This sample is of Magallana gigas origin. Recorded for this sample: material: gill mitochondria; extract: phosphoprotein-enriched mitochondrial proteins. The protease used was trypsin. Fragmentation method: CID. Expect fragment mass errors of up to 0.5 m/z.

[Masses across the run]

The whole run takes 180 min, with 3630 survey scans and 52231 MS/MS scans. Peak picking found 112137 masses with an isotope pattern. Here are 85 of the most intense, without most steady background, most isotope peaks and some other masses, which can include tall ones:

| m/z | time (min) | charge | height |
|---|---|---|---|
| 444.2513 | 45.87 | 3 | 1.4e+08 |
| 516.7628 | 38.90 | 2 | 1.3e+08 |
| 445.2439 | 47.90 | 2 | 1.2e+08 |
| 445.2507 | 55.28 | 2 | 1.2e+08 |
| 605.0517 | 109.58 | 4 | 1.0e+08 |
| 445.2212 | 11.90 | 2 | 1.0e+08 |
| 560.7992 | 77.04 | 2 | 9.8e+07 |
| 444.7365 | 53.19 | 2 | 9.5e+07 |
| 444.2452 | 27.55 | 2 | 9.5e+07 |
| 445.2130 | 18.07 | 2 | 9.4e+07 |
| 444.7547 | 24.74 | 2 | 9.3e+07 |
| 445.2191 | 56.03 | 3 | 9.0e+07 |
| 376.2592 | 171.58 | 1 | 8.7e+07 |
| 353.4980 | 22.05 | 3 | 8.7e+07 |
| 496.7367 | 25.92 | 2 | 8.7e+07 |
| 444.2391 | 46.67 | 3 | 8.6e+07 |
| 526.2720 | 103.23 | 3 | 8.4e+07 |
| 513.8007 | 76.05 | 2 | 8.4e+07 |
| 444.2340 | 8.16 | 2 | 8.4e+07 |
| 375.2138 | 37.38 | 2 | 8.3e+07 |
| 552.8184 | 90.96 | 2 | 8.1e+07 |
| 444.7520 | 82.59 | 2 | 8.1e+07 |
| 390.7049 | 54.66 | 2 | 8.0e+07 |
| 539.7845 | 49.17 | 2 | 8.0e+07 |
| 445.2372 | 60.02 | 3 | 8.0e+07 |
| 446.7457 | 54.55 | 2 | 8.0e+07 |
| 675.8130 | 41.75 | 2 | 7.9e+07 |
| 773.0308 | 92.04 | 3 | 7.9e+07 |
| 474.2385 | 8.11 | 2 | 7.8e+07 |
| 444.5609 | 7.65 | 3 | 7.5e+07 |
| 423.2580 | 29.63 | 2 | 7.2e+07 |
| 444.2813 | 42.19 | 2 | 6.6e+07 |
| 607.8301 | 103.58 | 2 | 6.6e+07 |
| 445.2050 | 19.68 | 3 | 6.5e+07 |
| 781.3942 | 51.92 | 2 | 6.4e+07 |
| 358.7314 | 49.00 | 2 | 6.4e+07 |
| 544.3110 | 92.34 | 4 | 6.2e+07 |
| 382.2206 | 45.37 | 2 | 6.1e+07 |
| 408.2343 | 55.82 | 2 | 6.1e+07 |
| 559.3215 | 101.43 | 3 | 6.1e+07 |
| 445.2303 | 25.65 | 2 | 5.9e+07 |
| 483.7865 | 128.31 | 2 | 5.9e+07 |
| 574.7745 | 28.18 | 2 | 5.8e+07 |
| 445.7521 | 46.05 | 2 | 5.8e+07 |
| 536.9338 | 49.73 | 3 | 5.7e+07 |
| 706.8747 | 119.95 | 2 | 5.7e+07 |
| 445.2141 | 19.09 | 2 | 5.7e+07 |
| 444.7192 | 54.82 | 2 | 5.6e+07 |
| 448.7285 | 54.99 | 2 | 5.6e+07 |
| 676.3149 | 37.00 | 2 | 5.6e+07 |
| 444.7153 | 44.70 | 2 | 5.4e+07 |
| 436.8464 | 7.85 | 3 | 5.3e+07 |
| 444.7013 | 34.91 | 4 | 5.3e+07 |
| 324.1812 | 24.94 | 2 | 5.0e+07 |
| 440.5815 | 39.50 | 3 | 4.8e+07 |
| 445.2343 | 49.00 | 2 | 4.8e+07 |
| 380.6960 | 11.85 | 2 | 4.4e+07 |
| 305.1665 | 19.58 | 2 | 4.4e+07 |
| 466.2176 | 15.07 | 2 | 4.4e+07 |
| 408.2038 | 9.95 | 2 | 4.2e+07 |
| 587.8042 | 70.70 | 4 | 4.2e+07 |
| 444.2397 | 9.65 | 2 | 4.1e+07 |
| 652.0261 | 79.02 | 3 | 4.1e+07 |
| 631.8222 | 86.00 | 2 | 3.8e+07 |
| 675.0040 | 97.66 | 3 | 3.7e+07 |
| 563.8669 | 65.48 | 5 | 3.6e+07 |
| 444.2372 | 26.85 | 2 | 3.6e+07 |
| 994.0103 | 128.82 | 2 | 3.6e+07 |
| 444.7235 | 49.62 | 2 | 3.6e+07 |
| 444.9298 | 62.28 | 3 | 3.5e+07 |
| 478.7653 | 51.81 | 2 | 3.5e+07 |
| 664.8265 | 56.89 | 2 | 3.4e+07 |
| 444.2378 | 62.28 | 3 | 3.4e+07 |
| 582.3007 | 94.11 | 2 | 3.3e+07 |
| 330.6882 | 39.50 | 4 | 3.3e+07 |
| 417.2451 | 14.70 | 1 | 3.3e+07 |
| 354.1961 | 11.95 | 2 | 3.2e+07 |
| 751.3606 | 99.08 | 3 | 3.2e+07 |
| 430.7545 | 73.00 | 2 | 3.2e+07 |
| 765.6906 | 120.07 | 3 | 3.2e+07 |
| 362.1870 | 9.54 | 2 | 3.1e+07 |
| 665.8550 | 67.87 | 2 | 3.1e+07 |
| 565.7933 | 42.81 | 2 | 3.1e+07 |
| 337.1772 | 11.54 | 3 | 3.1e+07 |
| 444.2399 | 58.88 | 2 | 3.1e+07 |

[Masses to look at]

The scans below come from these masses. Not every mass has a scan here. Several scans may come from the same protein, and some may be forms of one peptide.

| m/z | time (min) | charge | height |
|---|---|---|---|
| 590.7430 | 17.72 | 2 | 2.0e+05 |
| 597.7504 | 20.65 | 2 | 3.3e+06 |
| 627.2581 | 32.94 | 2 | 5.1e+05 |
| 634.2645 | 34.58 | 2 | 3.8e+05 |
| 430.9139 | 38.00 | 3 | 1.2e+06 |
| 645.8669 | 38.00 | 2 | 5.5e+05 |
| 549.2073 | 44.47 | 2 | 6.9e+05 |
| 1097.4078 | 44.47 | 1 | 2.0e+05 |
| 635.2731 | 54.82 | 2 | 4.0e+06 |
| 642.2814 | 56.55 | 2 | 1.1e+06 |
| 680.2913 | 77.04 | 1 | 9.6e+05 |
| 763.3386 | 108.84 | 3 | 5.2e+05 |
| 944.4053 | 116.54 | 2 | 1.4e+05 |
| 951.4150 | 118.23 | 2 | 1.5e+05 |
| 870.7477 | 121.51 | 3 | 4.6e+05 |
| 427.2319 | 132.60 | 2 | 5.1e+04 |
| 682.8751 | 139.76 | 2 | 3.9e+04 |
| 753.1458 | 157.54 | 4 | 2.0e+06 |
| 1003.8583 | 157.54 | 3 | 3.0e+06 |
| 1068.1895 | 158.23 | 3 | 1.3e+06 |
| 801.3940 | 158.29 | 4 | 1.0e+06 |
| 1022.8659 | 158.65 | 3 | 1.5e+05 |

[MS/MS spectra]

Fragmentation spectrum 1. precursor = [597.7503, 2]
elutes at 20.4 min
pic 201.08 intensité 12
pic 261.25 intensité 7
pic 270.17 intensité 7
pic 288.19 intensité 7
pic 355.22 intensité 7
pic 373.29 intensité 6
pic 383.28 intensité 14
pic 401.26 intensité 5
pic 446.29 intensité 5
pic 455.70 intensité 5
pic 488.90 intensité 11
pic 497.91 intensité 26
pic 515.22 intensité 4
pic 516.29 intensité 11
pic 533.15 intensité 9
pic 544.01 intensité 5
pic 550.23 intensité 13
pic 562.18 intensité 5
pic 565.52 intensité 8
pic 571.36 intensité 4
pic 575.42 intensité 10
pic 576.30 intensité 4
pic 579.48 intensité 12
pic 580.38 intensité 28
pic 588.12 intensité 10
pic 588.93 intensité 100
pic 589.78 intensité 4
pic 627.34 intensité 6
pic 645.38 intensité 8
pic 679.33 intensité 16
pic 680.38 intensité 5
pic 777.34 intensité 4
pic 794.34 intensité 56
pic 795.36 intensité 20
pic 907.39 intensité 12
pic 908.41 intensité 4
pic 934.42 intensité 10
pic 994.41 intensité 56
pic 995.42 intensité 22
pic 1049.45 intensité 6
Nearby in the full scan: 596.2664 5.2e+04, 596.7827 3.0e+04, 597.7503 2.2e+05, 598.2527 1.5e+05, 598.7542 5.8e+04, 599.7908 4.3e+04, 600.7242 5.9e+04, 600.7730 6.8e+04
Peak identities: y2 = 261.25 | y4 = 550.23 | y5 = 679.33 | y6 = 794.34 | y7 = 907.39 | y8 = 994.41 | y8²⁺ = 497.91 | y9²⁺ = 562.18 | b2 = 201.08 | b3 = 288.19 | b4 = 401.26 | b5 = 516.29 | b6 = 645.38 | b8 = 934.42 | y6-NH3 = 777.34 | y8-H2O²⁺ = 488.90 | b3-H2O = 270.17 | b4-H2O = 383.28 | b6-H2O = 627.34 | a4 = 373.29 | precursor-H2O²⁺ = 588.93 | y5 isotope = 680.38 | y6 isotope = 795.36 | y7 isotope = 908.41 | y8 isotope = 995.42
Interpretation: AESIDEC[Propionamide]DNK
Conf.: medium
Close rivals: none close

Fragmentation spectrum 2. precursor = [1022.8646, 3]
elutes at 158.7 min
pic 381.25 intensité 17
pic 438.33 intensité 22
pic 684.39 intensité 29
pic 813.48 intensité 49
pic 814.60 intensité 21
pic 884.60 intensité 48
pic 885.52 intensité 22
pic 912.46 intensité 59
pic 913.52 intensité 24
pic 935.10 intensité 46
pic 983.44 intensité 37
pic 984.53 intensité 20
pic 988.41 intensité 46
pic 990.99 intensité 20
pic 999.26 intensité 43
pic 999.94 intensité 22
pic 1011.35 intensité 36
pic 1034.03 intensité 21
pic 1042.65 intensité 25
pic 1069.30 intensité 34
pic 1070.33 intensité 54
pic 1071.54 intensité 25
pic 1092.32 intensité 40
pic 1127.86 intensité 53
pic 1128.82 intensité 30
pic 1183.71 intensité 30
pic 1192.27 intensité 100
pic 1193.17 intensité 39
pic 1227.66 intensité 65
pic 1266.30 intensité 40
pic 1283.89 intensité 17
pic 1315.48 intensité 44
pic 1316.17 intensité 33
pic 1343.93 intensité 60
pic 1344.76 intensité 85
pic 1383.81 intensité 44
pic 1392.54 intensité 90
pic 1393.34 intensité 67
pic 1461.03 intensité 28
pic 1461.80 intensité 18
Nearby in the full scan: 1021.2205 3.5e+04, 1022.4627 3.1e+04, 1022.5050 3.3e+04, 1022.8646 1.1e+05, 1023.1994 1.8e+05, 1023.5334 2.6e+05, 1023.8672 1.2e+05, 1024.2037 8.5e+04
Peak identities: y3 = 381.25 | y4 = 438.33 | y6 = 684.39 | y8 = 912.46 | y9 = 983.44 | y10 = 1070.33 | y20²⁺ = 1092.32 | y25²⁺ = 1283.89 | y27²⁺ = 1392.54 | b18²⁺ = 935.10 | b19²⁺ = 999.26 | b20²⁺ = 1042.65 | b25²⁺ = 1315.48 | b26²⁺ = 1343.93 | b28²⁺ = 1461.03 | b21-H2O²⁺ = 1069.30 | y7 or b8 = 813.48 | b17²⁺ or b9 = 884.60 | b20-NH3²⁺ or b20-H2O²⁺ = 1034.03 | y21²⁺ or b22²⁺ = 1127.86 | y8 isotope = 913.52 | y9 isotope = 984.53
Interpretation: [Carbamidomethyl]-ILGC[Carbamidomethyl]IAGAAGDLLDKLETQSAVEFVGYAK
Conf.: very low
Close rivals: none close

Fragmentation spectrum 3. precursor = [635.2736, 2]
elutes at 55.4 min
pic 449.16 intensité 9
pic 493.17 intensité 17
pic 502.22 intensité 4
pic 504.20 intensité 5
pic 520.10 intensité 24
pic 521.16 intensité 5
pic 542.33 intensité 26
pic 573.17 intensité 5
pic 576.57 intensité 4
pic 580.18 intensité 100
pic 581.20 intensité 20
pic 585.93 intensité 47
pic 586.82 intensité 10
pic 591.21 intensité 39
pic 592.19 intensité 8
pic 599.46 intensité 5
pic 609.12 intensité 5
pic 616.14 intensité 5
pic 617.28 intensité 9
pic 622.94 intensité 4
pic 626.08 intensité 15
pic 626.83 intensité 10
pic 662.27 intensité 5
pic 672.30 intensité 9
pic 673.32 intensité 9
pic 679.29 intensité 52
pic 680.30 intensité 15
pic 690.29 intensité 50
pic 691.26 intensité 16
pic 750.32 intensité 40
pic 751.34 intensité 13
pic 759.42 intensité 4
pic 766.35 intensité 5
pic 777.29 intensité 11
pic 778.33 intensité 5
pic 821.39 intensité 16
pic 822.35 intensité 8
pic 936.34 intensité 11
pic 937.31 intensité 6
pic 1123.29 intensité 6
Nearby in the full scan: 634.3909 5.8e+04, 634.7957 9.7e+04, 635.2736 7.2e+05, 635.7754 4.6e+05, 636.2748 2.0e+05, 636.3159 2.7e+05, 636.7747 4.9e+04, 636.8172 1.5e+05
Peak identities: y4 = 493.17 | y5 = 580.18 | y6 = 679.29 | y7 = 750.32 | y8 = 821.39 | y9 = 936.34 | y10²⁺ = 542.33 | b4 = 449.16 | b5 = 520.10 | b6 = 591.21 | b7 = 690.29 | b8 = 777.29 | b9 = 937.31 | b11 = 1123.29 | b5-H2O = 502.22 | b6-H2O = 573.17 | b7-H2O = 672.30 | b8-H2O = 759.42 | precursor-H2O²⁺ = 626.08 | b5 isotope = 521.16 | y5 isotope = 581.20 | b6 isotope = 592.19 | y6 isotope = 680.30 | b7 isotope = 691.26 | y7 isotope = 751.34 | b8 isotope = 778.33 | y8 isotope = 822.35
Interpretation: ADFDAAVSC[Carbamidomethyl]DAK
Conf.: high
Close rivals: none close

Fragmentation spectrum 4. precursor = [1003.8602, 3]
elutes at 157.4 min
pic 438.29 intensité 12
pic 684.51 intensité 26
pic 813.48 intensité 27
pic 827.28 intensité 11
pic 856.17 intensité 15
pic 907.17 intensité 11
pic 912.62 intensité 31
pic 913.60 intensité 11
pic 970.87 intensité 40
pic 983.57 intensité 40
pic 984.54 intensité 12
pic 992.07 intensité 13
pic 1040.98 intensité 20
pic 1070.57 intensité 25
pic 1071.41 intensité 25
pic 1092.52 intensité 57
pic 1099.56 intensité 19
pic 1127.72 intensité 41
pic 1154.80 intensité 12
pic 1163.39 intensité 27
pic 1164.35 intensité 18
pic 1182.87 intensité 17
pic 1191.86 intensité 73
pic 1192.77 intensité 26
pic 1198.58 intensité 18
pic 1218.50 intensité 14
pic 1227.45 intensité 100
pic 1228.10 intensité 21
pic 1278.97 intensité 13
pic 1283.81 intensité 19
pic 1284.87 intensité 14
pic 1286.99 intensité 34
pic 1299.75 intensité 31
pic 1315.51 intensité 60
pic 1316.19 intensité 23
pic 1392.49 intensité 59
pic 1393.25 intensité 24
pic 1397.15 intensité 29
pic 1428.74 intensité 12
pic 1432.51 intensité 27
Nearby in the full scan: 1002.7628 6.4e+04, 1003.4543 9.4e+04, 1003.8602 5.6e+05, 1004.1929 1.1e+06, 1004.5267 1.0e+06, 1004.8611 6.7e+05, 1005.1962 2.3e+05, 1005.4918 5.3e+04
Peak identities: y4 = 438.29 | y6 = 684.51 | y7 = 813.48 | y8 = 912.62 | y9 = 983.57 | y10 = 1070.57 | y11 = 1198.58 | y12 = 1299.75 | y13 = 1428.74 | y20²⁺ = 1092.52 | y21²⁺ = 1127.72 | y22²⁺ = 1163.39 | y23²⁺ = 1191.86 | y24²⁺ = 1227.45 | y25²⁺ = 1283.81 | y27²⁺ = 1392.49 | b17²⁺ = 856.17 | b19²⁺ = 970.87 | b22²⁺ = 1099.56 | b25²⁺ = 1286.99 | b26²⁺ = 1315.51 | b27²⁺ = 1397.15 | b28²⁺ = 1432.51 | y23-H2O²⁺ = 1182.87 | b24-H2O²⁺ = 1228.10 | b23-H2O²⁺ or y22-NH3²⁺ = 1154.80 | y8 isotope = 913.60 | y9 isotope = 984.54
Interpretation: ILGC[Carbamidomethyl]IAGAAGDLLDKLETQSAVEFVGYAK
Conf.: high
Close rivals: none close

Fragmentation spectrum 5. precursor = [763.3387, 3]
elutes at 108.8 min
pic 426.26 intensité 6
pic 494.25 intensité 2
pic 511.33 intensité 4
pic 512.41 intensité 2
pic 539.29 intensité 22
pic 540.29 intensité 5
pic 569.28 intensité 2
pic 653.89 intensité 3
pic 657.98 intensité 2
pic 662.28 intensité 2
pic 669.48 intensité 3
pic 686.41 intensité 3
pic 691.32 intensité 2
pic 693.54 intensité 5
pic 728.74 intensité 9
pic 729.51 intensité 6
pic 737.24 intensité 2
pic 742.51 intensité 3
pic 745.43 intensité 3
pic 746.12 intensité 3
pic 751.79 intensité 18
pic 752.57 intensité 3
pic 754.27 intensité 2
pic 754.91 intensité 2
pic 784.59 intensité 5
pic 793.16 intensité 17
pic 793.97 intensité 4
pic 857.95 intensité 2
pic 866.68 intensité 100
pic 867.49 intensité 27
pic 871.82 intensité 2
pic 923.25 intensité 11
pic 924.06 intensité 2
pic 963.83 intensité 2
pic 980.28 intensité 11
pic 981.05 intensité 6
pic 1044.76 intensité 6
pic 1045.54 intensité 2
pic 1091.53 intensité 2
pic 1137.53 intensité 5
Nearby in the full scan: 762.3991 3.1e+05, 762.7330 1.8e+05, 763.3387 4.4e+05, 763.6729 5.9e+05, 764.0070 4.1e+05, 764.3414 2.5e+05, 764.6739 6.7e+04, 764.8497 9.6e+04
Peak identities: y10²⁺ = 657.98 | y11²⁺ = 693.54 | y12²⁺ = 728.74 | y13²⁺ = 793.16 | y14²⁺ = 866.68 | y15²⁺ = 923.25 | y16²⁺ = 980.28 | y17²⁺ = 1044.76 | b4-H2O = 426.26 | b5-H2O = 539.29 | b6-H2O = 686.41
Interpretation: EAENIFQAAEEC[Propionamide]YGEKEEK
Conf.: medium
Close rivals: none close

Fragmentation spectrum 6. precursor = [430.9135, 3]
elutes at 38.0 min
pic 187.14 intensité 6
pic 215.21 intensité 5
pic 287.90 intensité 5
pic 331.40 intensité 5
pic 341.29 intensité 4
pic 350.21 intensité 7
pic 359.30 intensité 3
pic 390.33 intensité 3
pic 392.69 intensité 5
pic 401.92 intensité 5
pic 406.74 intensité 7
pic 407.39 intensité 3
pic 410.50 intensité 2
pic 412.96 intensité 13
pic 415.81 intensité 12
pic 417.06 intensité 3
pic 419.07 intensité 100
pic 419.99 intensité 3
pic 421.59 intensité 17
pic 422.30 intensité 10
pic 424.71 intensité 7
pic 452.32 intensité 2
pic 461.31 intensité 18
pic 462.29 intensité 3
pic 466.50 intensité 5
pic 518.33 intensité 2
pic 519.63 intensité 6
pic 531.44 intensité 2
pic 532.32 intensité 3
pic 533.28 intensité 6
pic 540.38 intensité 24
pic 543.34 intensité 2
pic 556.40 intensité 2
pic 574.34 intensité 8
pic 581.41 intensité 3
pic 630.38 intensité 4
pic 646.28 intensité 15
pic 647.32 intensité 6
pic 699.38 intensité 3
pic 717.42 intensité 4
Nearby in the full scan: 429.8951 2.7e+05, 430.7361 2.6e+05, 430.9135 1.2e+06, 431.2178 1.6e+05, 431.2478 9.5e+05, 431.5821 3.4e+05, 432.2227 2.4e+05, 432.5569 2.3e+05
Peak identities: y4 = 461.31 | y5 = 574.34 | y6²⁺ = 331.40 | y10²⁺ = 532.32 | b3 = 341.29 | b5 = 543.34 | b6 = 630.38 | b7 = 717.42 | b7²⁺ = 359.30 | b8²⁺ = 415.81 | y5-H2O = 556.40 | b7-H2O = 699.38 | y4 isotope = 462.29
Interpretation: KVLSDSSLTNVK
Conf.: high
Close rivals: none close

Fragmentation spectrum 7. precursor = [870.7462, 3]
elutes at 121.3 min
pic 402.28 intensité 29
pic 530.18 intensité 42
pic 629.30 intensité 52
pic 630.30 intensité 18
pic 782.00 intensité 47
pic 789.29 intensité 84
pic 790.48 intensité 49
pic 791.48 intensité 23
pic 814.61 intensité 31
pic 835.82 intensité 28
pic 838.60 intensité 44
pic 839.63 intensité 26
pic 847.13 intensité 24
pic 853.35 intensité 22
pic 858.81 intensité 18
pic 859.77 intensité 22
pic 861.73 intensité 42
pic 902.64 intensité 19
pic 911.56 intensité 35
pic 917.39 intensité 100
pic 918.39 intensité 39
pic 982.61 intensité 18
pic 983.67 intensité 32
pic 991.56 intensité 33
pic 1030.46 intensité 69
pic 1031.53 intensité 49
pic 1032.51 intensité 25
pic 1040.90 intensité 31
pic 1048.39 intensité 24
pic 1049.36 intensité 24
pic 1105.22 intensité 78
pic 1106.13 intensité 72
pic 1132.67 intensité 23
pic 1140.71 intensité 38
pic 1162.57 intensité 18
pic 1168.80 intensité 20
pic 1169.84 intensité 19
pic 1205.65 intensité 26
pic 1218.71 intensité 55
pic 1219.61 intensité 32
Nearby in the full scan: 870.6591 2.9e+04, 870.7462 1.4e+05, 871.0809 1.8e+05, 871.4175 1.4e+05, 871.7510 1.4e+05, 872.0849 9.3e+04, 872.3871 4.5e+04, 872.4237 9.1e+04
Peak identities: -
Interpretation: no peptide assigned

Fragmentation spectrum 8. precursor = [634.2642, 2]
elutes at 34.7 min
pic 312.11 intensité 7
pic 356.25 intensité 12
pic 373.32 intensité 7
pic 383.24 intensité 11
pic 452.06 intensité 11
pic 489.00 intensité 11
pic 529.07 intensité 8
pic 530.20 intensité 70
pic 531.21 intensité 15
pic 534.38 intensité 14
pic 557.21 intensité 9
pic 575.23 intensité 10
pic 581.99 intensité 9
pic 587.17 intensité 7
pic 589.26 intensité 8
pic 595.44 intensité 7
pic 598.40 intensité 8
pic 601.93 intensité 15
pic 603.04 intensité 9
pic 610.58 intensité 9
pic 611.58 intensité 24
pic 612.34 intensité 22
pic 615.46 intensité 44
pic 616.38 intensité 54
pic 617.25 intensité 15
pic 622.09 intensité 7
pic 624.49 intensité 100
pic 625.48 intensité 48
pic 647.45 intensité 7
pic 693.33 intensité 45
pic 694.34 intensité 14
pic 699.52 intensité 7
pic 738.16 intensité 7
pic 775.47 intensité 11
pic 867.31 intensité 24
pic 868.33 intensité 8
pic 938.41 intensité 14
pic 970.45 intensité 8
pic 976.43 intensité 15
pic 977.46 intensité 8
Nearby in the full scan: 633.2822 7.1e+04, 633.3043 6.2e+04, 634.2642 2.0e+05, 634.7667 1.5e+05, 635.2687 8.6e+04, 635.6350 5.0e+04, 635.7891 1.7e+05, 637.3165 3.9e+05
Peak identities: y4 = 530.20 | y5 = 693.33 | y6 = 867.31 | y7 = 938.41 | y8²⁺ = 534.38 | b5 = 575.23 | b6 = 738.16 | b3-H2O = 312.11 | b4-H2O = 383.24 | b5-H2O = 557.21 | a4 = 373.32 | y4 isotope = 531.21 | y5 isotope = 694.34 | y6 isotope = 868.33
Interpretation: EAEAC[Propionamide]YPEER
Conf.: fairly high
Close rivals: none close

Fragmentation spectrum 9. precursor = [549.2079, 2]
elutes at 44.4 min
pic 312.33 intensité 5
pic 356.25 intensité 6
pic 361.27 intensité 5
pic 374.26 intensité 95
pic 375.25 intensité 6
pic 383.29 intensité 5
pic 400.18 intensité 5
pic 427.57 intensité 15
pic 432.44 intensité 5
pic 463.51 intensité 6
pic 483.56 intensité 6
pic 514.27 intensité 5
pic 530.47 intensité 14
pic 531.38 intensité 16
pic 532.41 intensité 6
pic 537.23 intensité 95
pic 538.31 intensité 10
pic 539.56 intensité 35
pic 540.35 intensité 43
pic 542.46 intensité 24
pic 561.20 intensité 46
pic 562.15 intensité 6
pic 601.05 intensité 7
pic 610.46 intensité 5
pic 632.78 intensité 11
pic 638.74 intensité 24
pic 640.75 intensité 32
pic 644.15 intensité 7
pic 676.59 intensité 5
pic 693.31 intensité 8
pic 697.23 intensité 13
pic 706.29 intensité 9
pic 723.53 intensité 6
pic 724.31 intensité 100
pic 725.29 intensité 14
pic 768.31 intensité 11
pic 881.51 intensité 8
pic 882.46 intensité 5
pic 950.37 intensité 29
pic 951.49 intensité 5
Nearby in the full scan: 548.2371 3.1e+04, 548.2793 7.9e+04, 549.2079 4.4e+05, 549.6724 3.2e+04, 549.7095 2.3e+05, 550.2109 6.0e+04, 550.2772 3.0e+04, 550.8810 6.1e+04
Peak identities: y3 = 374.26 | y4 = 537.23 | y5 = 697.23 | y6 = 768.31 | b5 = 561.20 | b6 = 724.31 | b8 = 950.37 | y3-H2O = 356.25 | b4-H2O = 383.29 | b6-H2O = 706.29 | precursor-H2O²⁺ = 540.35 | y3 isotope = 375.25 | y4 isotope = 538.31 | b5 isotope = 562.15 | b6 isotope = 725.29 | b8 isotope = 951.49
Interpretation: EAEAC[Carbamidomethyl]YPEE
Conf.: high
Close rivals: none close

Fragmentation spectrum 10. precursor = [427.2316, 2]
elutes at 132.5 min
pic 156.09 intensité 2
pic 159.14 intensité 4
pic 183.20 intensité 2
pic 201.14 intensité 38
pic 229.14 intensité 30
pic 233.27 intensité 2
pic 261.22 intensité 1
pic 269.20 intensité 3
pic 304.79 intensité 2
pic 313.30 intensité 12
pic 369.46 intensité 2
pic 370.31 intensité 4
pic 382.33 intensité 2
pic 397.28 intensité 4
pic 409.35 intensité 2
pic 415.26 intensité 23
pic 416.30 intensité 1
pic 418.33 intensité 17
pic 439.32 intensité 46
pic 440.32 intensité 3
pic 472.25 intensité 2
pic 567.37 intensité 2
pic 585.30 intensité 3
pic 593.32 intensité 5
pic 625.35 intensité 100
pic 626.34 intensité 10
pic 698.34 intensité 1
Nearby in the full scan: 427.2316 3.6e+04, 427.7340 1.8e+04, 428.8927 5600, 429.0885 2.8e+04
Peak identities: y1 = 156.09 | y2 = 269.20 | y3 = 382.33 | y4 = 439.32 | y5 = 625.35 | y5²⁺ = 313.30 | b2 = 229.14 | b3 = 415.26 | b4 = 472.25 | b5 = 585.30 | b3-H2O = 397.28 | b5-H2O = 567.37 | a2 = 201.14 | precursor-H2O²⁺ = 418.33 | immonium W = 159.14 | b3 isotope = 416.30 | y4 isotope = 440.32 | y5 isotope = 626.34
Interpretation: DLWGLIH
Conf.: high
Close rivals: none close

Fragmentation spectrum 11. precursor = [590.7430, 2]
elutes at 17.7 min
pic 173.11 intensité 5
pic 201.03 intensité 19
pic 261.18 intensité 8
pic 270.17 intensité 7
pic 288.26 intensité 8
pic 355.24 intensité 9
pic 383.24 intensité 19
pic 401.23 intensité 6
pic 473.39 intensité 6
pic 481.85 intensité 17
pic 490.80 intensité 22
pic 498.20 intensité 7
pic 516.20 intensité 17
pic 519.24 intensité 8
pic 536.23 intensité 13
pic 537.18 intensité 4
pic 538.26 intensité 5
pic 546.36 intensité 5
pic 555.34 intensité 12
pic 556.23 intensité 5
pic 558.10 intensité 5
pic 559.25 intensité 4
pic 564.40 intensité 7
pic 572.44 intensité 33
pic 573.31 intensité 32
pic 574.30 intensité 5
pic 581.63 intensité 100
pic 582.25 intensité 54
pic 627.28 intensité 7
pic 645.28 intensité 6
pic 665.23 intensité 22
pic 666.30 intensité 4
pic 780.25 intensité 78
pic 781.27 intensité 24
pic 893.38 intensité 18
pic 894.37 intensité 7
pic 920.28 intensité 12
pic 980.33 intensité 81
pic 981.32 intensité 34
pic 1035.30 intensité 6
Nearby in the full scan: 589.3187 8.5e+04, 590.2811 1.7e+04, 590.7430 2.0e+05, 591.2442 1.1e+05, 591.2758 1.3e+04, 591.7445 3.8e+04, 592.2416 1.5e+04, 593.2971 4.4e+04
Peak identities: y2 = 261.18 | y4 = 536.23 | y5 = 665.23 | y6 = 780.25 | y7 = 893.38 | y8 = 980.33 | y8²⁺ = 490.80 | y9²⁺ = 555.34 | b2 = 201.03 | b3 = 288.26 | b4 = 401.23 | b5 = 516.20 | b6 = 645.28 | b8 = 920.28 | y4-NH3 = 519.24 | y8-H2O²⁺ = 481.85 | y9-H2O²⁺ = 546.36 | b3-H2O = 270.17 | b4-H2O = 383.24 | b5-H2O = 498.20 | b6-H2O = 627.28 | a2 = 173.11 | precursor-H2O²⁺ = 581.63 | y4 isotope = 537.18 | y5 isotope = 666.30 | y6 isotope = 781.27 | y7 isotope = 894.37 | y8 isotope = 981.32
Interpretation: AESIDEC[Carbamidomethyl]DNK
Conf.: high
Close rivals: none close

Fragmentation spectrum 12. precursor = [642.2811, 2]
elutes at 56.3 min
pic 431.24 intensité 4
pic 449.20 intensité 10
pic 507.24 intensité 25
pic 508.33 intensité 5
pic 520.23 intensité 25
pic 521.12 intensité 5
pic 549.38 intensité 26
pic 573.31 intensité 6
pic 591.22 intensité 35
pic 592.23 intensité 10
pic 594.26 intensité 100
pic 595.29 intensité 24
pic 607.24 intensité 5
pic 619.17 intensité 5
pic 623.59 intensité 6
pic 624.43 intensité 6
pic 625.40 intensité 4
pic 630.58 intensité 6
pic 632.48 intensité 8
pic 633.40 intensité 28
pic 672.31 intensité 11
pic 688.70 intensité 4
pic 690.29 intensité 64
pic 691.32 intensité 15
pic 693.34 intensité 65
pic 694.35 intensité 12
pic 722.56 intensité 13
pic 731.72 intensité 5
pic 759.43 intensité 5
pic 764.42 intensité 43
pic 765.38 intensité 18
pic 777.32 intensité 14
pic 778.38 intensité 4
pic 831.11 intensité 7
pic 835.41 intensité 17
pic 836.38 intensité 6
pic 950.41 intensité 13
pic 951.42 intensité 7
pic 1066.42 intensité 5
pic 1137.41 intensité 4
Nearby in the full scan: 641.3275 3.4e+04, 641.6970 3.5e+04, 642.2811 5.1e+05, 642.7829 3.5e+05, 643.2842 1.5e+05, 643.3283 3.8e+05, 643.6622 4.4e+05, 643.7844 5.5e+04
Relative to scan 3, this peptide measures about 14.02 Da heavier. Shared peaks include scan 3's b4, b5, b6, b7 and b8. Moved by the same mass: that scan's b9 to 951.42, b11 to 1137.41, y4 to 507.24, y5 to 594.26, y6 to 693.34.
Peak identities: y4 = 507.24 | y5 = 594.26 | y6 = 693.34 | y7 = 764.42 | y8 = 835.41 | y9 = 950.41 | y10²⁺ = 549.38 | b4 = 449.20 | b5 = 520.23 | b6 = 591.22 | b7 = 690.29 | b8 = 777.32 | b9 = 951.42 | b10 = 1066.42 | b11 = 1137.41 | b4-H2O = 431.24 | b6-H2O = 573.31 | b7-H2O = 672.31 | b8-H2O = 759.43 | precursor-H2O²⁺ = 633.40 | y4 isotope = 508.33 | b5 isotope = 521.12 | b6 isotope = 592.23 | y5 isotope = 595.29 | b7 isotope = 691.32 | y6 isotope = 694.35 | y7 isotope = 765.38 | b8 isotope = 778.38 | y8 isotope = 836.38
Interpretation: ADFDAAVSC[Propionamide]DAK
Conf.: medium
Close rivals: none close

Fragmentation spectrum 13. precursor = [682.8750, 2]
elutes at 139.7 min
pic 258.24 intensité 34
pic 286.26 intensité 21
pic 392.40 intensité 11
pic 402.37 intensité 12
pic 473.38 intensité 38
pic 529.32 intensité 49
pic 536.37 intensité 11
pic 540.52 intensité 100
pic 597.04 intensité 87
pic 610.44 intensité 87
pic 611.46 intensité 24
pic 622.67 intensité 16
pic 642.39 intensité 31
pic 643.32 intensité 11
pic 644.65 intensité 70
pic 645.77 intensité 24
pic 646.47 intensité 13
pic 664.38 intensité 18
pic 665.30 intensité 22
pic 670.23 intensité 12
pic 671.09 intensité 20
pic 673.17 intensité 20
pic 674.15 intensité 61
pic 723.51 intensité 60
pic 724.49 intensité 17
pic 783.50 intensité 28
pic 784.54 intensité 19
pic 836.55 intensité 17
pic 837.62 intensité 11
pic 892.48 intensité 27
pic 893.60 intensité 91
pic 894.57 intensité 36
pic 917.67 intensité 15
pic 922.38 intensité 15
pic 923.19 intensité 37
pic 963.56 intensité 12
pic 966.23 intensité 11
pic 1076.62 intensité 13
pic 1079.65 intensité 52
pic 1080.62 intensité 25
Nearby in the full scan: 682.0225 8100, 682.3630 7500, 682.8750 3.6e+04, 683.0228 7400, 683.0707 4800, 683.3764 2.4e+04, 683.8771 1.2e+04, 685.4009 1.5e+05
Peak identities: y3 = 402.37 | y4 = 473.38 | y5 = 610.44 | y6 = 723.51 | y7 = 836.55 | y8 = 893.60 | y9 = 1079.65 | y9²⁺ = 540.52 | y10²⁺ = 597.04 | b2 = 286.26 | b4 = 529.32 | b5 = 642.39 | b7 = 892.48 | b8 = 963.56 | b9 = 1076.62 | a2 = 258.24 | precursor-H2O²⁺ = 674.15 | y5 isotope = 611.46 | b5 isotope = 643.32 | y6 isotope = 724.49 | y7 isotope = 837.62 | y8 isotope = 894.57 | y9 isotope = 1080.62
Interpretation: [Carbamidomethyl]-DLWGLIHAINR
Conf.: medium
Close rivals: D[Carbamidomethyl]LWGLIHAINR - very low

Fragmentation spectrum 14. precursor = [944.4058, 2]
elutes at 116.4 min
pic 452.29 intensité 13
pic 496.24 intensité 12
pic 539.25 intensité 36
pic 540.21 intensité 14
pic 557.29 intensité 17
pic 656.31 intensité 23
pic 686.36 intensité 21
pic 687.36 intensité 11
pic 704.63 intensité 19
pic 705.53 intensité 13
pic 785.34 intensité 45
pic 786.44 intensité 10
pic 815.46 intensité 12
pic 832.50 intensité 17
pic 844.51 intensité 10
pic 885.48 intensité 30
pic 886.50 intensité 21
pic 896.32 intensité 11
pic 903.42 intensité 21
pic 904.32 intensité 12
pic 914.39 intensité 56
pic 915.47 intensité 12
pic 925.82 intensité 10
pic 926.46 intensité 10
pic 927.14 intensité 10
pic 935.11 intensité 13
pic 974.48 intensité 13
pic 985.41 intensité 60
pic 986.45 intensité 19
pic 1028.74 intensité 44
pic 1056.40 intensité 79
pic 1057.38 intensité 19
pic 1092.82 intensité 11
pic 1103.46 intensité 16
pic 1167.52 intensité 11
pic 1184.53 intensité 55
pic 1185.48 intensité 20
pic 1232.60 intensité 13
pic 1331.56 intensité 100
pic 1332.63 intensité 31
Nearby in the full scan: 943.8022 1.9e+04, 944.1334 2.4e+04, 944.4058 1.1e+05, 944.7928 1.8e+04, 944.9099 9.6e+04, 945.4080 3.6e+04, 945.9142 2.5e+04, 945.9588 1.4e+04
Peak identities: y4 = 496.24 | y5 = 656.31 | y6 = 785.34 | y7 = 914.39 | y8 = 985.41 | y9 = 1056.40 | y10 = 1184.53 | y11 = 1331.56 | y14²⁺ = 844.51 | b5 = 557.29 | b7 = 832.50 | b8 = 903.42 | b9 = 974.48 | b10 = 1103.46 | b11 = 1232.60 | y7-H2O = 896.32 | y10-NH3 = 1167.52 | b5-H2O = 539.25 | b6-H2O = 686.36 | b7-NH3 = 815.46 | b8-H2O = 885.48 | y6 isotope = 786.44 | b8-H2O isotope = 886.50 | b8 isotope = 904.32 | y7 isotope = 915.47 | y8 isotope = 986.45 | y9 isotope = 1057.38 | y10 isotope = 1185.48 | y11 isotope = 1332.63
Interpretation: EAENIFQAAEEC[Carbamidomethyl]YGEK
Conf.: high
Close rivals: none close

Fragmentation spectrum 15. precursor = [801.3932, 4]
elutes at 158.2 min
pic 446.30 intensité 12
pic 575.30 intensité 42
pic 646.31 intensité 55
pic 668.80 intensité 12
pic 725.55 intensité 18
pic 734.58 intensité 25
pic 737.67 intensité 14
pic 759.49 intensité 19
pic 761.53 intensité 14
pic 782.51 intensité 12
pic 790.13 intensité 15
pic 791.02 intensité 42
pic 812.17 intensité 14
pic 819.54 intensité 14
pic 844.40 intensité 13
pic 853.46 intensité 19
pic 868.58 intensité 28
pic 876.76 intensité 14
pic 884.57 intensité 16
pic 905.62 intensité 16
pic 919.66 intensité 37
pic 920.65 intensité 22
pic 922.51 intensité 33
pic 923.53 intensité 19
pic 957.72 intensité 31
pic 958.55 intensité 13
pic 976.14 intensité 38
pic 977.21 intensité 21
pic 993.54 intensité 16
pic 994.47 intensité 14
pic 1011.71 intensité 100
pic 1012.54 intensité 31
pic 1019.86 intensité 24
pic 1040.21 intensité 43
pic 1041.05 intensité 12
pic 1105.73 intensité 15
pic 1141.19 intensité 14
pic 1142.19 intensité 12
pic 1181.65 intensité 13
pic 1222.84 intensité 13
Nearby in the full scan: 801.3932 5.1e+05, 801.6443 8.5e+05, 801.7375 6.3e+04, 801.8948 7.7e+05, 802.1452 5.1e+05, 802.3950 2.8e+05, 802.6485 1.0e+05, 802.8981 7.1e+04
Peak identities: y4 = 446.30 | y5 = 575.30 | y6 = 646.31 | y7 = 759.49 | y8 = 922.51 | y9 = 993.54 | y11 = 1181.65 | y16²⁺ = 812.17 | y17²⁺ = 868.58 | b12²⁺ = 668.80 | b13²⁺ = 734.58 | b14²⁺ = 791.02 | b15²⁺ = 819.54 | b17²⁺ = 919.66 | b18²⁺ = 976.14 | b19²⁺ = 1011.71 | b20²⁺ = 1040.21 | b21²⁺ = 1105.73 | b22²⁺ = 1141.19 | b23²⁺ = 1222.84 | y8 isotope = 923.53
Interpretation: VLTEAGTKEDEYMIGEAIAGMAYLAELDAK
Conf.: high
Close rivals: none close

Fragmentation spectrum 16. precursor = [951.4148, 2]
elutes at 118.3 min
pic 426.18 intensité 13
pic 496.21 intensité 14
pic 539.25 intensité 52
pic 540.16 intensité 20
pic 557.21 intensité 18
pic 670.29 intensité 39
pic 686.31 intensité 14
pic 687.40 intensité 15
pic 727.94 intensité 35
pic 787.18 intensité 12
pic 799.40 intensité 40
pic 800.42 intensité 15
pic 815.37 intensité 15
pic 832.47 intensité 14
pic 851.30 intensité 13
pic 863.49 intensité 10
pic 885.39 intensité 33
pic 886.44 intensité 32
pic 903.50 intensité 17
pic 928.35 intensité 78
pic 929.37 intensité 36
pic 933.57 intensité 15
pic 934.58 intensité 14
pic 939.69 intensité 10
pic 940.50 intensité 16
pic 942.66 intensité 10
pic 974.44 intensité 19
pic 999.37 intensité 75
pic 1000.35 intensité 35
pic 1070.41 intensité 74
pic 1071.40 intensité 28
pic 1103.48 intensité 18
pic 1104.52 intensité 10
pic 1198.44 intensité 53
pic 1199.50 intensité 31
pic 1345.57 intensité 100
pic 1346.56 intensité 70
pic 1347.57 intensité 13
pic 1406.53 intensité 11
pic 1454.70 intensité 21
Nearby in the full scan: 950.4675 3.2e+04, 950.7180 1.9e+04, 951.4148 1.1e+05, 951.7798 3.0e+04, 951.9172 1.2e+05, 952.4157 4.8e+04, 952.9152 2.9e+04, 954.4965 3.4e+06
Against scan 14, this peptide measures about 14.02 Da heavier. Recurring here: scan 14's b5, b7, b8, b9, b10 and y4. Moved by the same mass: scan 14's y5 to 670.29, y6 to 799.40, y7 to 928.35, y8 to 999.37, y9 to 1070.41.
Peak identities: y4 = 496.21 | y5 = 670.29 | y6 = 799.40 | y7 = 928.35 | y8 = 999.37 | y9 = 1070.41 | y10 = 1198.44 | y11 = 1345.57 | y13²⁺ = 787.18 | y14²⁺ = 851.30 | b5 = 557.21 | b7 = 832.47 | b8 = 903.50 | b9 = 974.44 | b10 = 1103.48 | b12 = 1406.53 | b4-H2O = 426.18 | b5-H2O = 539.25 | b6-H2O = 686.31 | b6-NH3 = 687.40 | b7-NH3 = 815.37 | b8-H2O = 885.39 | precursor-H2O²⁺ = 942.66 | y6 isotope = 800.42 | y7 isotope = 929.37 | y8 isotope = 1000.35 | y9 isotope = 1071.40 | b10 isotope = 1104.52 | y10 isotope = 1199.50 | y11 isotope = 1346.56
Interpretation: EAENIFQAAEEC[Propionamide]YGEK
Conf.: fairly high
Close rivals: none close

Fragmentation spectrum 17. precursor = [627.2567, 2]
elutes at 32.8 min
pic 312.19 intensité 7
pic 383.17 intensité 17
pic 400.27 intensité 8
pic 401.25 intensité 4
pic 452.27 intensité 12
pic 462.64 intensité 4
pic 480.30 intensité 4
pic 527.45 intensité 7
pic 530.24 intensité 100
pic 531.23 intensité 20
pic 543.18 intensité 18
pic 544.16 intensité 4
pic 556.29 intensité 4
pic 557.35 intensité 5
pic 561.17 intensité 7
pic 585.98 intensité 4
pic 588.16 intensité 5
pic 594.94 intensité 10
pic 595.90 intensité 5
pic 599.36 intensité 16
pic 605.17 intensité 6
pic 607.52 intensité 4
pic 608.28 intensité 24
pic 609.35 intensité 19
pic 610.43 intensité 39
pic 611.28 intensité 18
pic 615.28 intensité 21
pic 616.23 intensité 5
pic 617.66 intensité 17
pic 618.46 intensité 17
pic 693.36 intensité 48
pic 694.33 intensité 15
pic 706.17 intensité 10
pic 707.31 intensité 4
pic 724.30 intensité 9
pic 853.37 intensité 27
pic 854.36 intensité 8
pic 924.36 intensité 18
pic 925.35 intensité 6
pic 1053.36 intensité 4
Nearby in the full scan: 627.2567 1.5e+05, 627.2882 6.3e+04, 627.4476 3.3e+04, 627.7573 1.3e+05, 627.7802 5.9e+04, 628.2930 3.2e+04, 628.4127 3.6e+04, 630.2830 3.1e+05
Relative to scan 8, this peptide measures about 14.01 Da lighter. Shared peaks include that scan's y4 and y5. Moved by the same mass, divided by the ion's charge: scan 8's b5 to 561.17, b6 to 724.30, y6 to 853.37, y7 to 924.36, y8²⁺ to 527.45.
Peak identities: y4 = 530.24 | y5 = 693.36 | y6 = 853.37 | y7 = 924.36 | y7²⁺ = 462.64 | y8 = 1053.36 | y8²⁺ = 527.45 | b5 = 561.17 | b6 = 724.30 | b3-H2O = 312.19 | b4-H2O = 383.17 | b5-H2O = 543.18 | b6-H2O = 706.17 | precursor-H2O²⁺ = 618.46 | y4 isotope = 531.23 | b5-H2O isotope = 544.16 | y5 isotope = 694.33 | b6-H2O isotope = 707.31 | y6 isotope = 854.36 | y7 isotope = 925.35
Interpretation: EAEAC[Carbamidomethyl]YPEER
Conf.: high
Close rivals: none close

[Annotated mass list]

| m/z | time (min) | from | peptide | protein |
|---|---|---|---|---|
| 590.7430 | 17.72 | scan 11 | AESIDEC[Carbamidomethyl]DNK | Uncharacterized protein (A0A8W8M9W7) |
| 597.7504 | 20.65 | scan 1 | AESIDEC[Propionamide]DNK (uncertain) | Uncharacterized protein (A0A8W8M9W7), if the peptide is right |
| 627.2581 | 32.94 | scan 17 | EAEAC[Carbamidomethyl]YPEER | Uncharacterized protein (A0A8W8M9W7) |
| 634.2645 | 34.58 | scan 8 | EAEAC[Propionamide]YPEER | Uncharacterized protein (A0A8W8M9W7) |
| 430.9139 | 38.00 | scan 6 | KVLSDSSLTNVK | Uncharacterized protein (A0A8W8M9W7) |
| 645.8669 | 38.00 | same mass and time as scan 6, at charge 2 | KVLSDSSLTNVK | Uncharacterized protein (A0A8W8M9W7) |
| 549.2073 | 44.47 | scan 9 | EAEAC[Carbamidomethyl]YPEE | Uncharacterized protein (A0A8W8M9W7) |
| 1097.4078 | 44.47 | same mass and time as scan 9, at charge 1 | EAEAC[Carbamidomethyl]YPEE | Uncharacterized protein (A0A8W8M9W7) |
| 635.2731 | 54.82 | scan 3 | ADFDAAVSC[Carbamidomethyl]DAK | Uncharacterized protein (A0A8W8M9W7) |
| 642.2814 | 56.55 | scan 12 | ADFDAAVSC[Propionamide]DAK (uncertain) | Uncharacterized protein (A0A8W8M9W7), if the peptide is right |
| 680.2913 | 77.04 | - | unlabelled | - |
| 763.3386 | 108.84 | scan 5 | EAENIFQAAEEC[Propionamide]YGEKEEK (uncertain) | Uncharacterized protein (A0A8W8M9W7), if the peptide is right |
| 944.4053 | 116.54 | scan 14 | EAENIFQAAEEC[Carbamidomethyl]YGEK | Uncharacterized protein (A0A8W8M9W7) |
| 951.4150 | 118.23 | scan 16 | EAENIFQAAEEC[Propionamide]YGEK | Uncharacterized protein (A0A8W8M9W7) |
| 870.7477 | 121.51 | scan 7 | unlabelled | - |
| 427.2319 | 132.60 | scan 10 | DLWGLIH | Uncharacterized protein (A0A8W8M9W7) |
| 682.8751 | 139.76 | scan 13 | [Carbamidomethyl]-DLWGLIHAINR (site uncertain) | Uncharacterized protein (A0A8W8M9W7) |
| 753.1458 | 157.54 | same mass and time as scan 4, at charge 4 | ILGC[Carbamidomethyl]IAGAAGDLLDKLETQSAVEFVGYAK | Uncharacterized protein (A0A8W8M9W7) |
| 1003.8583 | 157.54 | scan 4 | ILGC[Carbamidomethyl]IAGAAGDLLDKLETQSAVEFVGYAK | Uncharacterized protein (A0A8W8M9W7) |
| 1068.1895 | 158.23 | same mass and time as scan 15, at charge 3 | VLTEAGTKEDEYMIGEAIAGMAYLAELDAK | Uncharacterized protein (A0A8W8M9W7) |
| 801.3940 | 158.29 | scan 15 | VLTEAGTKEDEYMIGEAIAGMAYLAELDAK | Uncharacterized protein (A0A8W8M9W7) |
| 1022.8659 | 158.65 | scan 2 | [Carbamidomethyl]-ILGC[Carbamidomethyl]IAGAAGDLLDKLETQSAVEFVGYAK (only a guess) | Uncharacterized protein (A0A8W8M9W7), if the peptide is right |

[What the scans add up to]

- Scans 3, 4, 6, 8, 9, 10, 11, 13, 14, 15, 16 and 17: 10 peptides of Uncharacterized protein (A0A8W8M9W7, Magallana gigas). These scans cover residues 117-126, 143-154, 169-184, 221-261, 283-294, 298-326 and 342-351 of its 388 residues. Scans 1, 2, 5 and 12 may belong here too.